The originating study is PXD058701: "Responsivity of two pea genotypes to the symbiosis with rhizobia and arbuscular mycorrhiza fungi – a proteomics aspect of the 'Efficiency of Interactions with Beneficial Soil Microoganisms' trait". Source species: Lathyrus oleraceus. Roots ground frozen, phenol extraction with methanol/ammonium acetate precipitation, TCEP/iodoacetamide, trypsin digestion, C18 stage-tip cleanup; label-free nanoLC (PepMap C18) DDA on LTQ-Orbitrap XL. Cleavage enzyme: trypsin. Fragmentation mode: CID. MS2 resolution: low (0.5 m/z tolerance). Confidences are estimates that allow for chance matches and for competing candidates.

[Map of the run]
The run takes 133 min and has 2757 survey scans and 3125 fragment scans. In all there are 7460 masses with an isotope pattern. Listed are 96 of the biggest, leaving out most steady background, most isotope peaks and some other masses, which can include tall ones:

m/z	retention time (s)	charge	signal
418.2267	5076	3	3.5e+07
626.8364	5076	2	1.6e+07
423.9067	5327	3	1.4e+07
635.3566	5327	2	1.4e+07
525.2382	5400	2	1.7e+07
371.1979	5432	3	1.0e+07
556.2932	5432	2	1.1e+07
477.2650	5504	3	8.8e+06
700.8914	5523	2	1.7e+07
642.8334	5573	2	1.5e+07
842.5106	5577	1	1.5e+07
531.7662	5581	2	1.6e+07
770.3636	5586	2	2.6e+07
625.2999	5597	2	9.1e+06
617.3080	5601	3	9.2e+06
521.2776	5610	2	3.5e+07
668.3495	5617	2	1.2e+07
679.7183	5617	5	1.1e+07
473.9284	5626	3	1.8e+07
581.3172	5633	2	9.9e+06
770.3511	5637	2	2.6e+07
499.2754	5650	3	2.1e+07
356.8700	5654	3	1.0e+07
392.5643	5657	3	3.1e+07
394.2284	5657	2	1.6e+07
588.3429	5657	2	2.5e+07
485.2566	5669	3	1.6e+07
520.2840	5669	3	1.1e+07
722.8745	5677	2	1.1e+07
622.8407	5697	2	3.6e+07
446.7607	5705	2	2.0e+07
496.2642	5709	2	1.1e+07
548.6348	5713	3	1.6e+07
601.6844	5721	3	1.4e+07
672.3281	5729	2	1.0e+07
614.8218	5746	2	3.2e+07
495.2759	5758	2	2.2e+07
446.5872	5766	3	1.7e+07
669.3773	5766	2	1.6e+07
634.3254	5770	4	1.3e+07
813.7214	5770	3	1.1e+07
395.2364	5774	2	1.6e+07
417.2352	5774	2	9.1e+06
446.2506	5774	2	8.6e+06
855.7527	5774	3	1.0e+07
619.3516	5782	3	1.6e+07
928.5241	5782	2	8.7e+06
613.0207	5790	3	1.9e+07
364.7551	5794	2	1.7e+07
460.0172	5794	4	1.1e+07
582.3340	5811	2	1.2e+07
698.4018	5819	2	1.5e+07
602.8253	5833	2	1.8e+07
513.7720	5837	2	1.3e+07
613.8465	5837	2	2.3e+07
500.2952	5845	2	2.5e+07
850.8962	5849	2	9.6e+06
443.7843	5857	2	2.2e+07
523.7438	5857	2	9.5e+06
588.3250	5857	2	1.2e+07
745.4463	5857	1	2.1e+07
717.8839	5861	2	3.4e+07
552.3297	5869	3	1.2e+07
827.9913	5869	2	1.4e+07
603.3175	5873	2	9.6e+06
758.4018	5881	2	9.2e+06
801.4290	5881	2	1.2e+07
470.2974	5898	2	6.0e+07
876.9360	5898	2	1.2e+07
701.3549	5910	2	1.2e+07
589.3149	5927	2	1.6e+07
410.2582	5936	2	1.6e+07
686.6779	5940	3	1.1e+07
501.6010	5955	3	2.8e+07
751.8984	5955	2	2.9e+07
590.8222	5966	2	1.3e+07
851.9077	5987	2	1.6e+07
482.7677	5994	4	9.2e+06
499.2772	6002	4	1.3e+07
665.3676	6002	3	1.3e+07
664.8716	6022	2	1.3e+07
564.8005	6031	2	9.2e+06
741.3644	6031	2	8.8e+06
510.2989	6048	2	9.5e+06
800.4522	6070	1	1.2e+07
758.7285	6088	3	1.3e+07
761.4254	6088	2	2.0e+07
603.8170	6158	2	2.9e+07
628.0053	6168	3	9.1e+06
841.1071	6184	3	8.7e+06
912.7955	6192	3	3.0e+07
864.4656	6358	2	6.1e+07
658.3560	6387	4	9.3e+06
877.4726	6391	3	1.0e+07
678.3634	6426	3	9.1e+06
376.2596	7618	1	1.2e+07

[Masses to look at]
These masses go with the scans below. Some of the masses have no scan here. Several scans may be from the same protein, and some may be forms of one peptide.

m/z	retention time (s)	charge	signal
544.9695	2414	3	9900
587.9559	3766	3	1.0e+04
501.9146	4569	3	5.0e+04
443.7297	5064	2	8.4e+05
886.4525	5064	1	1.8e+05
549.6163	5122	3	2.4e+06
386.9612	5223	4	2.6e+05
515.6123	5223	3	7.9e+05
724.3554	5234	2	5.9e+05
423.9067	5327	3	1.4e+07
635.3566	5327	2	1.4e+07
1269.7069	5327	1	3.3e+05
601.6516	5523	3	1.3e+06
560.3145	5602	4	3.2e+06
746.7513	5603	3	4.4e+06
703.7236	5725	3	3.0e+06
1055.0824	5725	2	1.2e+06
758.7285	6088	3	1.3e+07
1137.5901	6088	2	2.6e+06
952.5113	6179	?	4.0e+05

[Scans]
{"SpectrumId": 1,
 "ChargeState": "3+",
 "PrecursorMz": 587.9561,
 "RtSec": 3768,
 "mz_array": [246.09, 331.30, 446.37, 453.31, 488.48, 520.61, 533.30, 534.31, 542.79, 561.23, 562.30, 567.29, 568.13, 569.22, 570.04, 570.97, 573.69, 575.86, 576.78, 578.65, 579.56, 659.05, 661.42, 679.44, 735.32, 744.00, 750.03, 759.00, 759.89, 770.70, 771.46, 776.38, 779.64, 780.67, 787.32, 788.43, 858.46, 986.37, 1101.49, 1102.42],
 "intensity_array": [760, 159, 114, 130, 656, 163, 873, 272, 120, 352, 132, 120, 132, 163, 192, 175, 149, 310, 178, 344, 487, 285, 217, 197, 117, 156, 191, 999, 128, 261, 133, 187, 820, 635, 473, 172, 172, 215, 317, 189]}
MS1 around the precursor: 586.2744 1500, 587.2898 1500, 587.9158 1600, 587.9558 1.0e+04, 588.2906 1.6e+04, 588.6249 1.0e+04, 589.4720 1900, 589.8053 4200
Proposed peptide: GFAERPEAQDKSAEAR
Assignment confidence: 99%
Protein: Vesicle-associated protein 1-2 (KIW84_042203, A0A9D4XCE5)
Fragment matches:
| m/z | ion |
|---|---|
| 246.09 | y2 |
| 446.37 | y4 |
| 533.30 | y5 |
| 661.42 | y6 |
| 331.30 | y6^2 |
| 776.38 | y7 |
| 488.48 | y9^2 |
| 679.44 | y12^2 |
| 744.00 | y13^2 |
| 779.64 | y14^2 |
| 569.22 | y15^3 |
| 561.23 | b5 |
| 787.32 | b7 |
| 858.46 | b8 |
| 986.37 | b9 |
| 1101.49 | b10 |
| 659.05 | b12^2 |
| 759.00 | b14^2 |
| 750.03 | b14-18^2 |
| 735.32 | y13-17^2 or y13-18^2 |
| 534.31 | y5 M+1 |
| 562.30 | b5 M+1 |
| 788.43 | b7 M+1 |
| 1102.42 | b10 M+1 |

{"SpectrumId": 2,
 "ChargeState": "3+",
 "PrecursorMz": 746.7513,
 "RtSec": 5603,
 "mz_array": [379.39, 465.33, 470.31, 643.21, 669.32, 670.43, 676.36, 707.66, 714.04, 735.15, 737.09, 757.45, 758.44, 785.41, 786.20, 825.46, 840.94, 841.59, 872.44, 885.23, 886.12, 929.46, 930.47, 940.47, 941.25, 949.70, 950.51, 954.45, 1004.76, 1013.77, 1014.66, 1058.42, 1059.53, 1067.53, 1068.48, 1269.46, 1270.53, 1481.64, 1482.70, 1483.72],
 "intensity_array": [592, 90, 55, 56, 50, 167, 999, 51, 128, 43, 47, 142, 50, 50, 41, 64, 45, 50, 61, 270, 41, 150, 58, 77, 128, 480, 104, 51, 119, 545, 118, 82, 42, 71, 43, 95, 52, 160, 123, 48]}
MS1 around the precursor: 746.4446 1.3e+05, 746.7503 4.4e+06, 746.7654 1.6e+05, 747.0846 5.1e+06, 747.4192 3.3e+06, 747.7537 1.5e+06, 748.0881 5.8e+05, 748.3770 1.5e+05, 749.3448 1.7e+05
Proposed peptide: VIKEAQGVEIIEGN(deam)GGPGTIKK
Assignment confidence: 98%
Protein: ABA-responsive protein ABR17 (Q06931)
Fragment matches:
| m/z | ion |
|---|---|
| 757.45 | y8 |
| 379.39 | y8^2 |
| 872.44 | y9 |
| 929.46 | y10 |
| 465.33 | y10^2 |
| 1058.42 | y11 |
| 785.41 | y16^2 |
| 885.23 | y18^2 |
| 949.70 | y19^2 |
| 1013.77 | y20^2 |
| 676.36 | y20^3 |
| 714.04 | y21^3 |
| 470.31 | b4 |
| 669.32 | b6 |
| 825.46 | b8 |
| 954.45 | b9 |
| 1067.53 | b10 |
| 1481.64 | b14 |
| 940.47 | y19-18^2 |
| 1004.76 | y20-18^2 |
| 758.44 | y8 M+1 |
| 930.47 | y10 M+1 |
| 1059.53 | y11 M+1 |
| 1068.48 | b10 M+1 |
| 1482.70 | b14 M+1 |

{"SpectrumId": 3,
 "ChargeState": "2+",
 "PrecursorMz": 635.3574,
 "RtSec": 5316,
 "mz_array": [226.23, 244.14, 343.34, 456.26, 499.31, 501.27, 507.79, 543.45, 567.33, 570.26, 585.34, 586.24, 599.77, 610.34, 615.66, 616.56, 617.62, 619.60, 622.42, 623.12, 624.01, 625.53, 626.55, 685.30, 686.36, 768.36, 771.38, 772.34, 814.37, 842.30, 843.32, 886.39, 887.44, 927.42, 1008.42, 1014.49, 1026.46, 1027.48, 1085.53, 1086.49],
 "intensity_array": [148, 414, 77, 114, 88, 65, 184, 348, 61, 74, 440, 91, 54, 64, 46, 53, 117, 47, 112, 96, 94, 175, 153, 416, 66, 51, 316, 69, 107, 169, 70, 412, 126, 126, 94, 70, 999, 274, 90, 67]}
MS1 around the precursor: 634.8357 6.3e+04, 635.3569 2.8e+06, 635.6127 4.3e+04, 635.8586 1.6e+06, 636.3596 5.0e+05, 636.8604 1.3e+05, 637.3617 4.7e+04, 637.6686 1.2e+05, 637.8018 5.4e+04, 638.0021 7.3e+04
Proposed peptide: ALAKDADEIVPK
Assignment confidence: 99%
Protein: ABA-responsive protein ABR17 (Q06931)
Fragment matches:
| m/z | ion |
|---|---|
| 244.14 | y2 |
| 456.26 | y4 |
| 585.34 | y5 |
| 771.38 | y7 |
| 886.39 | y8 |
| 1014.49 | y9 |
| 507.79 | y9^2 |
| 1085.53 | y10 |
| 543.45 | y10^2 |
| 599.77 | y11^2 |
| 499.31 | b5 |
| 570.26 | b6 |
| 685.30 | b7 |
| 814.37 | b8 |
| 927.42 | b9 |
| 1026.46 | b10 |
| 567.33 | y5-18 |
| 1008.42 | b10-18 |
| 586.24 | y5 M+1 |
| 686.36 | b7 M+1 |
| 772.34 | y7 M+1 |
| 887.44 | y8 M+1 |
| 1027.48 | b10 M+1 |
| 1086.49 | y10 M+1 |

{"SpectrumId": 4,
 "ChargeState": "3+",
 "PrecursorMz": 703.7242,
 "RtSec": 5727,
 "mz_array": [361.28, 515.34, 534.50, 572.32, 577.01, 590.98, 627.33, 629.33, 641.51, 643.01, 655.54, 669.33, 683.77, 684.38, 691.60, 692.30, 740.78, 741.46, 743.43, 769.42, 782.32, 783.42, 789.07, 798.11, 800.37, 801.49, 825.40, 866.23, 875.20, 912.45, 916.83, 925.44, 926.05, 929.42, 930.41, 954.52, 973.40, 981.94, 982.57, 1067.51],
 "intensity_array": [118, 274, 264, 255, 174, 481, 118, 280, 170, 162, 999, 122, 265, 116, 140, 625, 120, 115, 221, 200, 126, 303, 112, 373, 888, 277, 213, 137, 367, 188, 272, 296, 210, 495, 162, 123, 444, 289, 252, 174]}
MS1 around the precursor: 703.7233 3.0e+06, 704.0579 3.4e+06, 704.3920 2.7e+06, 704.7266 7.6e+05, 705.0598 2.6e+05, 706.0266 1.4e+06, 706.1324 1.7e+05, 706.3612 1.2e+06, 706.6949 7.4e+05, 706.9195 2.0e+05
Relative to scan 2, this peptide measures about 129.08 Da lighter. Recurring here: that scan's b6, b8, b9 and b10. Moved by the same mass: scan 2's y9 to 743.43 (y8 here), y10 to 800.37 (y9 here), y11 to 929.42 (y10 here).
Proposed peptide: VIKEAQGVEIIEGNGGPGTIK
Assignment confidence: 99%
Protein: ABA-responsive protein ABR17 (Q06931)
Fragment matches:
| m/z | ion |
|---|---|
| 361.28 | y3 |
| 515.34 | y5 |
| 572.32 | y6 |
| 629.33 | y7 |
| 743.43 | y8 |
| 800.37 | y9 |
| 929.42 | y10 |
| 643.01 | y13^2 |
| 692.30 | y14^2 |
| 669.33 | b6 |
| 825.40 | b8 |
| 954.52 | b9 |
| 1067.51 | b10 |
| 534.50 | b10^2 |
| 590.98 | b11^2 |
| 655.54 | b12^2 |
| 740.78 | b14^2 |
| 769.42 | b15^2 |
| 798.11 | b16^2 |
| 875.20 | b18^2 |
| 925.44 | b19^2 |
| 981.94 | b20^2 |
| 912.45 | y10-17 |
| 789.07 | b16-18^2 |
| 801.49 | y9 M+1 |
| 930.41 | y10 M+1 |

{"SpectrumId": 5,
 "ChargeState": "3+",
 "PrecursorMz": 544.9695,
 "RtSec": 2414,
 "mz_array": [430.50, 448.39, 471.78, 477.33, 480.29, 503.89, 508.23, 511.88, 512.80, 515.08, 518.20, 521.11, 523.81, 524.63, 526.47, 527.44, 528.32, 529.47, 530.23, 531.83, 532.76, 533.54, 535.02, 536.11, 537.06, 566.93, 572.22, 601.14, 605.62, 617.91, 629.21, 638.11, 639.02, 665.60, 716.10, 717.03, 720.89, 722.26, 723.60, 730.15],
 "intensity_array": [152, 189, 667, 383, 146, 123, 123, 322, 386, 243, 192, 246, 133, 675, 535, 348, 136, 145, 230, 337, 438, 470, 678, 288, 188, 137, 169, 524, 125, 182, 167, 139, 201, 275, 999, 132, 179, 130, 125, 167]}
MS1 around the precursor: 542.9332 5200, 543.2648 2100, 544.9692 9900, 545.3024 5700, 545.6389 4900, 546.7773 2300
Proposed peptide: unknown

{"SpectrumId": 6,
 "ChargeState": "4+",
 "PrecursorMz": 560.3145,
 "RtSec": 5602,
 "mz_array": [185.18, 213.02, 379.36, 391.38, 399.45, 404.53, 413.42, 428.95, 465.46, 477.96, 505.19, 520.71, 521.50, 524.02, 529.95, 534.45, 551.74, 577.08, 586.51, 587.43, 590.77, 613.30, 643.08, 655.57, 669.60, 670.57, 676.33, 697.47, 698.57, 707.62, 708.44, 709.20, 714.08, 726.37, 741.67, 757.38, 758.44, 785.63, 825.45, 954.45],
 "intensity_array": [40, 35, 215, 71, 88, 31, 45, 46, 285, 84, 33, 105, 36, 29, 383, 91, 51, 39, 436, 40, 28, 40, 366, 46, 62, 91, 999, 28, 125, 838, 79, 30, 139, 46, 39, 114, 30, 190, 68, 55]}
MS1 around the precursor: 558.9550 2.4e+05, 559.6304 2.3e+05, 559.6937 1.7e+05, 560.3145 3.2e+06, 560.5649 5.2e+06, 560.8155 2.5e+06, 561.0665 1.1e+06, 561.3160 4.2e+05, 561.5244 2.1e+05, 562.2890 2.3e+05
The same neutral mass as scan 2, in a different charge state and at about the same time. Recurring here: scan 2's b8, b9, y8, y8^2, y10^2, y16^2, y20^3 and y21^3.
Proposed peptide: VIKEAQGVEIIEGN(deam)GGPGTIKK
Assignment confidence: 90%
Protein: ABA-responsive protein ABR17 (Q06931)
Fragment matches:
| m/z | ion |
|---|---|
| 757.38 | y8 |
| 379.36 | y8^2 |
| 465.46 | y10^2 |
| 529.95 | y11^2 |
| 586.51 | y12^2 |
| 643.08 | y13^2 |
| 707.62 | y14^2 |
| 785.63 | y16^2 |
| 676.33 | y20^3 |
| 714.08 | y21^3 |
| 213.02 | b2 |
| 726.37 | b7 |
| 825.45 | b8 |
| 413.42 | b8^2 |
| 954.45 | b9 |
| 477.96 | b9^2 |
| 534.45 | b10^2 |
| 590.77 | b11^2 |
| 655.57 | b12^2 |
| 520.71 | y11-18^2 |
| 185.18 | a2 |
| 758.44 | y8 M+1 |

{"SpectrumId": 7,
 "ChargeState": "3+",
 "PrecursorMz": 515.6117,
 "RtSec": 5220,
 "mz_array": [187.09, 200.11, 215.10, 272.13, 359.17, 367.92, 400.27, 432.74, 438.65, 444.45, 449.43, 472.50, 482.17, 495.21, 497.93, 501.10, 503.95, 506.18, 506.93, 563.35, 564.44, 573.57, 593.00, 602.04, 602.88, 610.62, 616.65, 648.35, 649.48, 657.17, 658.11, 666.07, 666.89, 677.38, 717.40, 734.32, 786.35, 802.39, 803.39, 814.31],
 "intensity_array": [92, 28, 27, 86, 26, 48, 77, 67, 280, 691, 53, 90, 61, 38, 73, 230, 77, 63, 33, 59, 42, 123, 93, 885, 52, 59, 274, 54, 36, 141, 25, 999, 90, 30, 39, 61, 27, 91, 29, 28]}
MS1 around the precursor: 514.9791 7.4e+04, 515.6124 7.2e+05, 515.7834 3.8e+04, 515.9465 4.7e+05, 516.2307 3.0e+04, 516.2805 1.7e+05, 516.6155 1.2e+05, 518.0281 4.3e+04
Proposed peptide: TLKGTFYGNYKPR
Assignment confidence: 99%
Protein: Alcohol dehydrogenase 1 (P12886)
Fragment matches:
| m/z | ion |
|---|---|
| 272.13 | y2 |
| 563.35 | y4 |
| 677.38 | y5 |
| 734.32 | y6 |
| 367.92 | y6^2 |
| 449.43 | y7^2 |
| 602.04 | y10^2 |
| 666.07 | y11^2 |
| 444.45 | y11^3 |
| 215.10 | b2 |
| 648.35 | b6 |
| 593.00 | y10-18^2 |
| 187.09 | a2 |
| 573.57 | y9^2 or b10^2 |

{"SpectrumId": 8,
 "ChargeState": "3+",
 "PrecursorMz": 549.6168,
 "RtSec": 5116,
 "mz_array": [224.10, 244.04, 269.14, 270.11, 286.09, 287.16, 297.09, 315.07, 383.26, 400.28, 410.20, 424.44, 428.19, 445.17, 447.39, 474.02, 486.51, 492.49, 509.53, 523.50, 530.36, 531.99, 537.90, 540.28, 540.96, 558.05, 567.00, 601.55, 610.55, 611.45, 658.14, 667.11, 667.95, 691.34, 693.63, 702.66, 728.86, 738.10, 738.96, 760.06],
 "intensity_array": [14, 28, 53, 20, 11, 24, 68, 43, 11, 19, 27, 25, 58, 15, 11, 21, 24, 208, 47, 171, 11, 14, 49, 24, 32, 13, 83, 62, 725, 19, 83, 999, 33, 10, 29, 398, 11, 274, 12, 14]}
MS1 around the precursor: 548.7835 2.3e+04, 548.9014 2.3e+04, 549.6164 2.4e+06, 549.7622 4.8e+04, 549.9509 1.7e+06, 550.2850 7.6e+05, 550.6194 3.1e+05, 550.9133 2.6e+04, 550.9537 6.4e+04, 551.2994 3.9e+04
Proposed peptide: GDAALSDAVRDETKAK
Assignment confidence: 99%
Protein: ABA-responsive protein ABR17 (Q06931)
Fragment matches:
| m/z | ion |
|---|---|
| 424.44 | y7^2 |
| 474.02 | y8^2 |
| 509.53 | y9^2 |
| 567.00 | y10^2 |
| 610.55 | y11^2 |
| 667.11 | y12^2 |
| 702.66 | y13^2 |
| 738.10 | y14^2 |
| 492.49 | y14^3 |
| 244.04 | b3 |
| 315.07 | b4 |
| 428.19 | b5 |
| 297.09 | b4-18 |
| 410.20 | b5-18 |
| 658.14 | y12-18^2 or y12-17^2 |

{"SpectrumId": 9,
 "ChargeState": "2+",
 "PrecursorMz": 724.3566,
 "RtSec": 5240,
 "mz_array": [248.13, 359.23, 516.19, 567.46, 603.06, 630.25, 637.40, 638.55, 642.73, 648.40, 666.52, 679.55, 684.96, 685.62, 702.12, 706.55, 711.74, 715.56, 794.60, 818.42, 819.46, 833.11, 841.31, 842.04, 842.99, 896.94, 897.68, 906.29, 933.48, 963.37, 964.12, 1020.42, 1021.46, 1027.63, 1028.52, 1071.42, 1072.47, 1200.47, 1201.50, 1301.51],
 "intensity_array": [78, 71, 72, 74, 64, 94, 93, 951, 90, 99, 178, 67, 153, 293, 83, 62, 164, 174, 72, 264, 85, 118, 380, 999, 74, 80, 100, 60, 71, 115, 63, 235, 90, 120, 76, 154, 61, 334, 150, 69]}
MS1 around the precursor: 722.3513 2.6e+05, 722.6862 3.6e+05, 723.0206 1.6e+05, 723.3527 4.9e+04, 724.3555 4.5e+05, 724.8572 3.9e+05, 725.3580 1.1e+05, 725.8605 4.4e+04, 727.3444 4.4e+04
Against scan 8, the neutral mass is about 199.13 Da lighter. Shifted by that mass, divided by the ion's charge: scan 8's y12^2 to 567.46 (y10^2 here), y13^2 to 603.06 (y11^2 here), y14^2 to 638.55 (y12^2 here).
Proposed peptide: GDAALSDAVRDETK
Assignment confidence: 99%
Protein: ABA-responsive protein ABR17 (Q06931)
Fragment matches:
| m/z | ion |
|---|---|
| 248.13 | y2 |
| 648.40 | y5 |
| 818.42 | y7 |
| 933.48 | y8 |
| 1020.42 | y9 |
| 567.46 | y10^2 |
| 603.06 | y11^2 |
| 638.55 | y12^2 |
| 630.25 | b7 |
| 1071.42 | b11 |
| 1200.47 | b12 |
| 1301.51 | b13 |
| 359.23 | y3-18 |
| 715.56 | parent-18^2 |
| 819.46 | y7 M+1 |
| 1021.46 | y9 M+1 |
| 1072.47 | b11 M+1 |
| 1201.50 | b12 M+1 |

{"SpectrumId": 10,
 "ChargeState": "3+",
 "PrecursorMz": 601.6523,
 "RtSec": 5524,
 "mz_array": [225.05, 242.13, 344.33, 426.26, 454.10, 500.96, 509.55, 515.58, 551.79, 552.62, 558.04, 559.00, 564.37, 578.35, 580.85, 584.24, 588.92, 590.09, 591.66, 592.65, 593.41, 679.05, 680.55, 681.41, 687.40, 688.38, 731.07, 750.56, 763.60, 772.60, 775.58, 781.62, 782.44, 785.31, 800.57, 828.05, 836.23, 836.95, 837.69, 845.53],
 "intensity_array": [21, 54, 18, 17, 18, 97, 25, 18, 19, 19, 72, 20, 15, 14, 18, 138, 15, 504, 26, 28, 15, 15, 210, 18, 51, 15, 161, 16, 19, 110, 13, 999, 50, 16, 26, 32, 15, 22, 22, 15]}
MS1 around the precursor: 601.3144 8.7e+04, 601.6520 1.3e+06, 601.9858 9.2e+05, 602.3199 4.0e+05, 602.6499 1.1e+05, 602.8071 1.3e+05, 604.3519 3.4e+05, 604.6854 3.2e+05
Proposed peptide: IQTTPFDGQKPGTSGLR
Assignment confidence: 99%
Protein: Phosphoglucomutase, cytoplasmic (PGM1, Q9SM60)
Fragment matches:
| m/z | ion |
|---|---|
| 590.09 | y6 |
| 687.40 | y7 |
| 500.96 | y10^2 |
| 680.55 | y13^2 |
| 731.07 | y14^2 |
| 781.62 | y15^2 |
| 242.13 | b2 |
| 772.60 | y15-18^2 |
| 225.05 | b2-17 |

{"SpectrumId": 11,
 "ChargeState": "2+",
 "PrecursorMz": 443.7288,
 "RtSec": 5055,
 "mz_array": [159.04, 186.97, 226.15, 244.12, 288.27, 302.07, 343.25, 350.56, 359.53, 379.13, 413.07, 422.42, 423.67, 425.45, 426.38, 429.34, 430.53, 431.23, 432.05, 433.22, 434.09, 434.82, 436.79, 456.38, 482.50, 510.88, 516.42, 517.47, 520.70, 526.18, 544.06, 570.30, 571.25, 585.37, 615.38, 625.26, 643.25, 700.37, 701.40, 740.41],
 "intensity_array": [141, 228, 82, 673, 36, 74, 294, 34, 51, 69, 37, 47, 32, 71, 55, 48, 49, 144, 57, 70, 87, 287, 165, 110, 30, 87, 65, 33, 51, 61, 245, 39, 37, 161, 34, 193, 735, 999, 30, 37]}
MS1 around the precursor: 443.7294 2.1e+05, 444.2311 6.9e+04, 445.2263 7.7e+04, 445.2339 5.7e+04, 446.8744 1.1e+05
Compared with scan 3, the neutral mass is about 383.26 Da lighter. Shared peaks include scan 3's y2, y4 and y5. Moved by the same mass: scan 3's b6 to 186.97 (b2 here), b7 to 302.07 (b3 here), b8 to 431.23 (b4 here), b9 to 544.06 (b5 here), b10 to 643.25 (b6 here).
Proposed peptide: DADEIVPK
Assignment confidence: 99%
Protein: ABA-responsive protein ABR17 (Q06931)
Fragment matches:
| m/z | ion |
|---|---|
| 244.12 | y2 |
| 343.25 | y3 |
| 456.38 | y4 |
| 585.37 | y5 |
| 700.37 | y6 |
| 186.97 | b2 |
| 302.07 | b3 |
| 431.23 | b4 |
| 544.06 | b5 |
| 643.25 | b6 |
| 740.41 | b7 |
| 226.15 | y2-18 |
| 413.07 | b4-18 |
| 526.18 | b5-18 |
| 625.26 | b6-18 |
| 159.04 | a2 |
| 434.82 | parent-18^2 |
| 432.05 | b4 M+1 |
| 701.40 | y6 M+1 |

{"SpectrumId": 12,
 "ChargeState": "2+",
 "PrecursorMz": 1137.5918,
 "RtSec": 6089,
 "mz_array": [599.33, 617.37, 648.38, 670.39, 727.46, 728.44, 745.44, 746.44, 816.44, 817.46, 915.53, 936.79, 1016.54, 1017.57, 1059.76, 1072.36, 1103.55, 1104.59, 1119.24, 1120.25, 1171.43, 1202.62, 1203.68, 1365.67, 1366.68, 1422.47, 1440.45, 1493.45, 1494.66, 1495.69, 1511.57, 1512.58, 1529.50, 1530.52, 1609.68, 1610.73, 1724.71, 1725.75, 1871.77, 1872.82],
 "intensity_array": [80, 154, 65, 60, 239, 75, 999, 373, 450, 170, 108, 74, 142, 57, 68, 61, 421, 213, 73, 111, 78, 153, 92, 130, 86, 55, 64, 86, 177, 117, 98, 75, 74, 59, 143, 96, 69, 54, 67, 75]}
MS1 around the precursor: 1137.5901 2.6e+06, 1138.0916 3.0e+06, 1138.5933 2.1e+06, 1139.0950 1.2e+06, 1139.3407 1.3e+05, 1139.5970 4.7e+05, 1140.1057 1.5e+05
Proposed peptide: GVFVFDDEYVSTVAPPKLYK
Assignment confidence: 99%
Protein: ABA-responsive protein ABR17 (Q06931)
Fragment matches:
| m/z | ion |
|---|---|
| 648.38 | y5 |
| 745.44 | y6 |
| 816.44 | y7 |
| 915.53 | y8 |
| 1016.54 | y9 |
| 1103.55 | y10 |
| 1202.62 | y11 |
| 1365.67 | y12 |
| 1494.66 | y13 |
| 1609.68 | y14 |
| 1724.71 | y15 |
| 1871.77 | y16 |
| 1059.76 | y18^2 |
| 1072.36 | b9 |
| 1171.43 | b10 |
| 1529.50 | b14 |
| 727.46 | y6-18 |
| 1440.45 | b13-18 |
| 1511.57 | b14-18 |
| 746.44 | y6 M+1 |
| 817.46 | y7 M+1 |
| 1017.57 | y9 M+1 |
| 1104.59 | y10 M+1 |
| 1203.68 | y11 M+1 |
| 1366.68 | y12 M+1 |
| 1495.69 | y13 M+1 |
| 1512.58 | b14-18 M+1 |
| 1530.52 | b14 M+1 |
| 1610.73 | y14 M+1 |
| 1725.75 | y15 M+1 |
| 1872.82 | y16 M+1 |

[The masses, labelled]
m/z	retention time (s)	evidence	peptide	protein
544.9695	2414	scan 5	no label	-
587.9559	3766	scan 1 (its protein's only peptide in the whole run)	GFAERPEAQDKSAEAR	Vesicle-associated protein 1-2 (A0A9D4XCE5) (rests on one peptide)
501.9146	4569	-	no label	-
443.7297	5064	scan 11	DADEIVPK	ABA-responsive protein ABR17 (Q06931)
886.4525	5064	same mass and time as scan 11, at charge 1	DADEIVPK	ABA-responsive protein ABR17 (Q06931)
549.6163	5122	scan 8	GDAALSDAVRDETKAK	ABA-responsive protein ABR17 (Q06931)
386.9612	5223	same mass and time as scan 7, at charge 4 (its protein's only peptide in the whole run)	TLKGTFYGNYKPR	Alcohol dehydrogenase 1 (P12886) (rests on one peptide)
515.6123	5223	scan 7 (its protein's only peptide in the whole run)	TLKGTFYGNYKPR	Alcohol dehydrogenase 1 (P12886) (rests on one peptide)
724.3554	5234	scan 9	GDAALSDAVRDETK	ABA-responsive protein ABR17 (Q06931)
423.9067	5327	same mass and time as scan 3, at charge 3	ALAKDADEIVPK	ABA-responsive protein ABR17 (Q06931)
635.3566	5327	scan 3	ALAKDADEIVPK	ABA-responsive protein ABR17 (Q06931)
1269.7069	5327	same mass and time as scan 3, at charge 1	ALAKDADEIVPK	ABA-responsive protein ABR17 (Q06931)
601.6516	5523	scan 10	IQTTPFDGQKPGTSGLR	PGM1
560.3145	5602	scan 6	VIKEAQGVEIIEGN(deam)GGPGTIKK	ABA-responsive protein ABR17 (Q06931)
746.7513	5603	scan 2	VIKEAQGVEIIEGN(deam)GGPGTIKK	ABA-responsive protein ABR17 (Q06931)
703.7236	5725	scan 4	VIKEAQGVEIIEGNGGPGTIK	ABA-responsive protein ABR17 (Q06931)
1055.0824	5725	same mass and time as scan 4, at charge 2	VIKEAQGVEIIEGNGGPGTIK	ABA-responsive protein ABR17 (Q06931)
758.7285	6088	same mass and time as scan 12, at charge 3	GVFVFDDEYVSTVAPPKLYK	ABA-responsive protein ABR17 (Q06931)
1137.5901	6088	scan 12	GVFVFDDEYVSTVAPPKLYK	ABA-responsive protein ABR17 (Q06931)
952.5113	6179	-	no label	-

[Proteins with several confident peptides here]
- Scans 2, 3, 4, 6, 8, 9, 11 and 12: 7 peptides of ABA-responsive protein ABR17 (Q06931). These scans cover residues 2-55 and 124-139 of its 157 residues.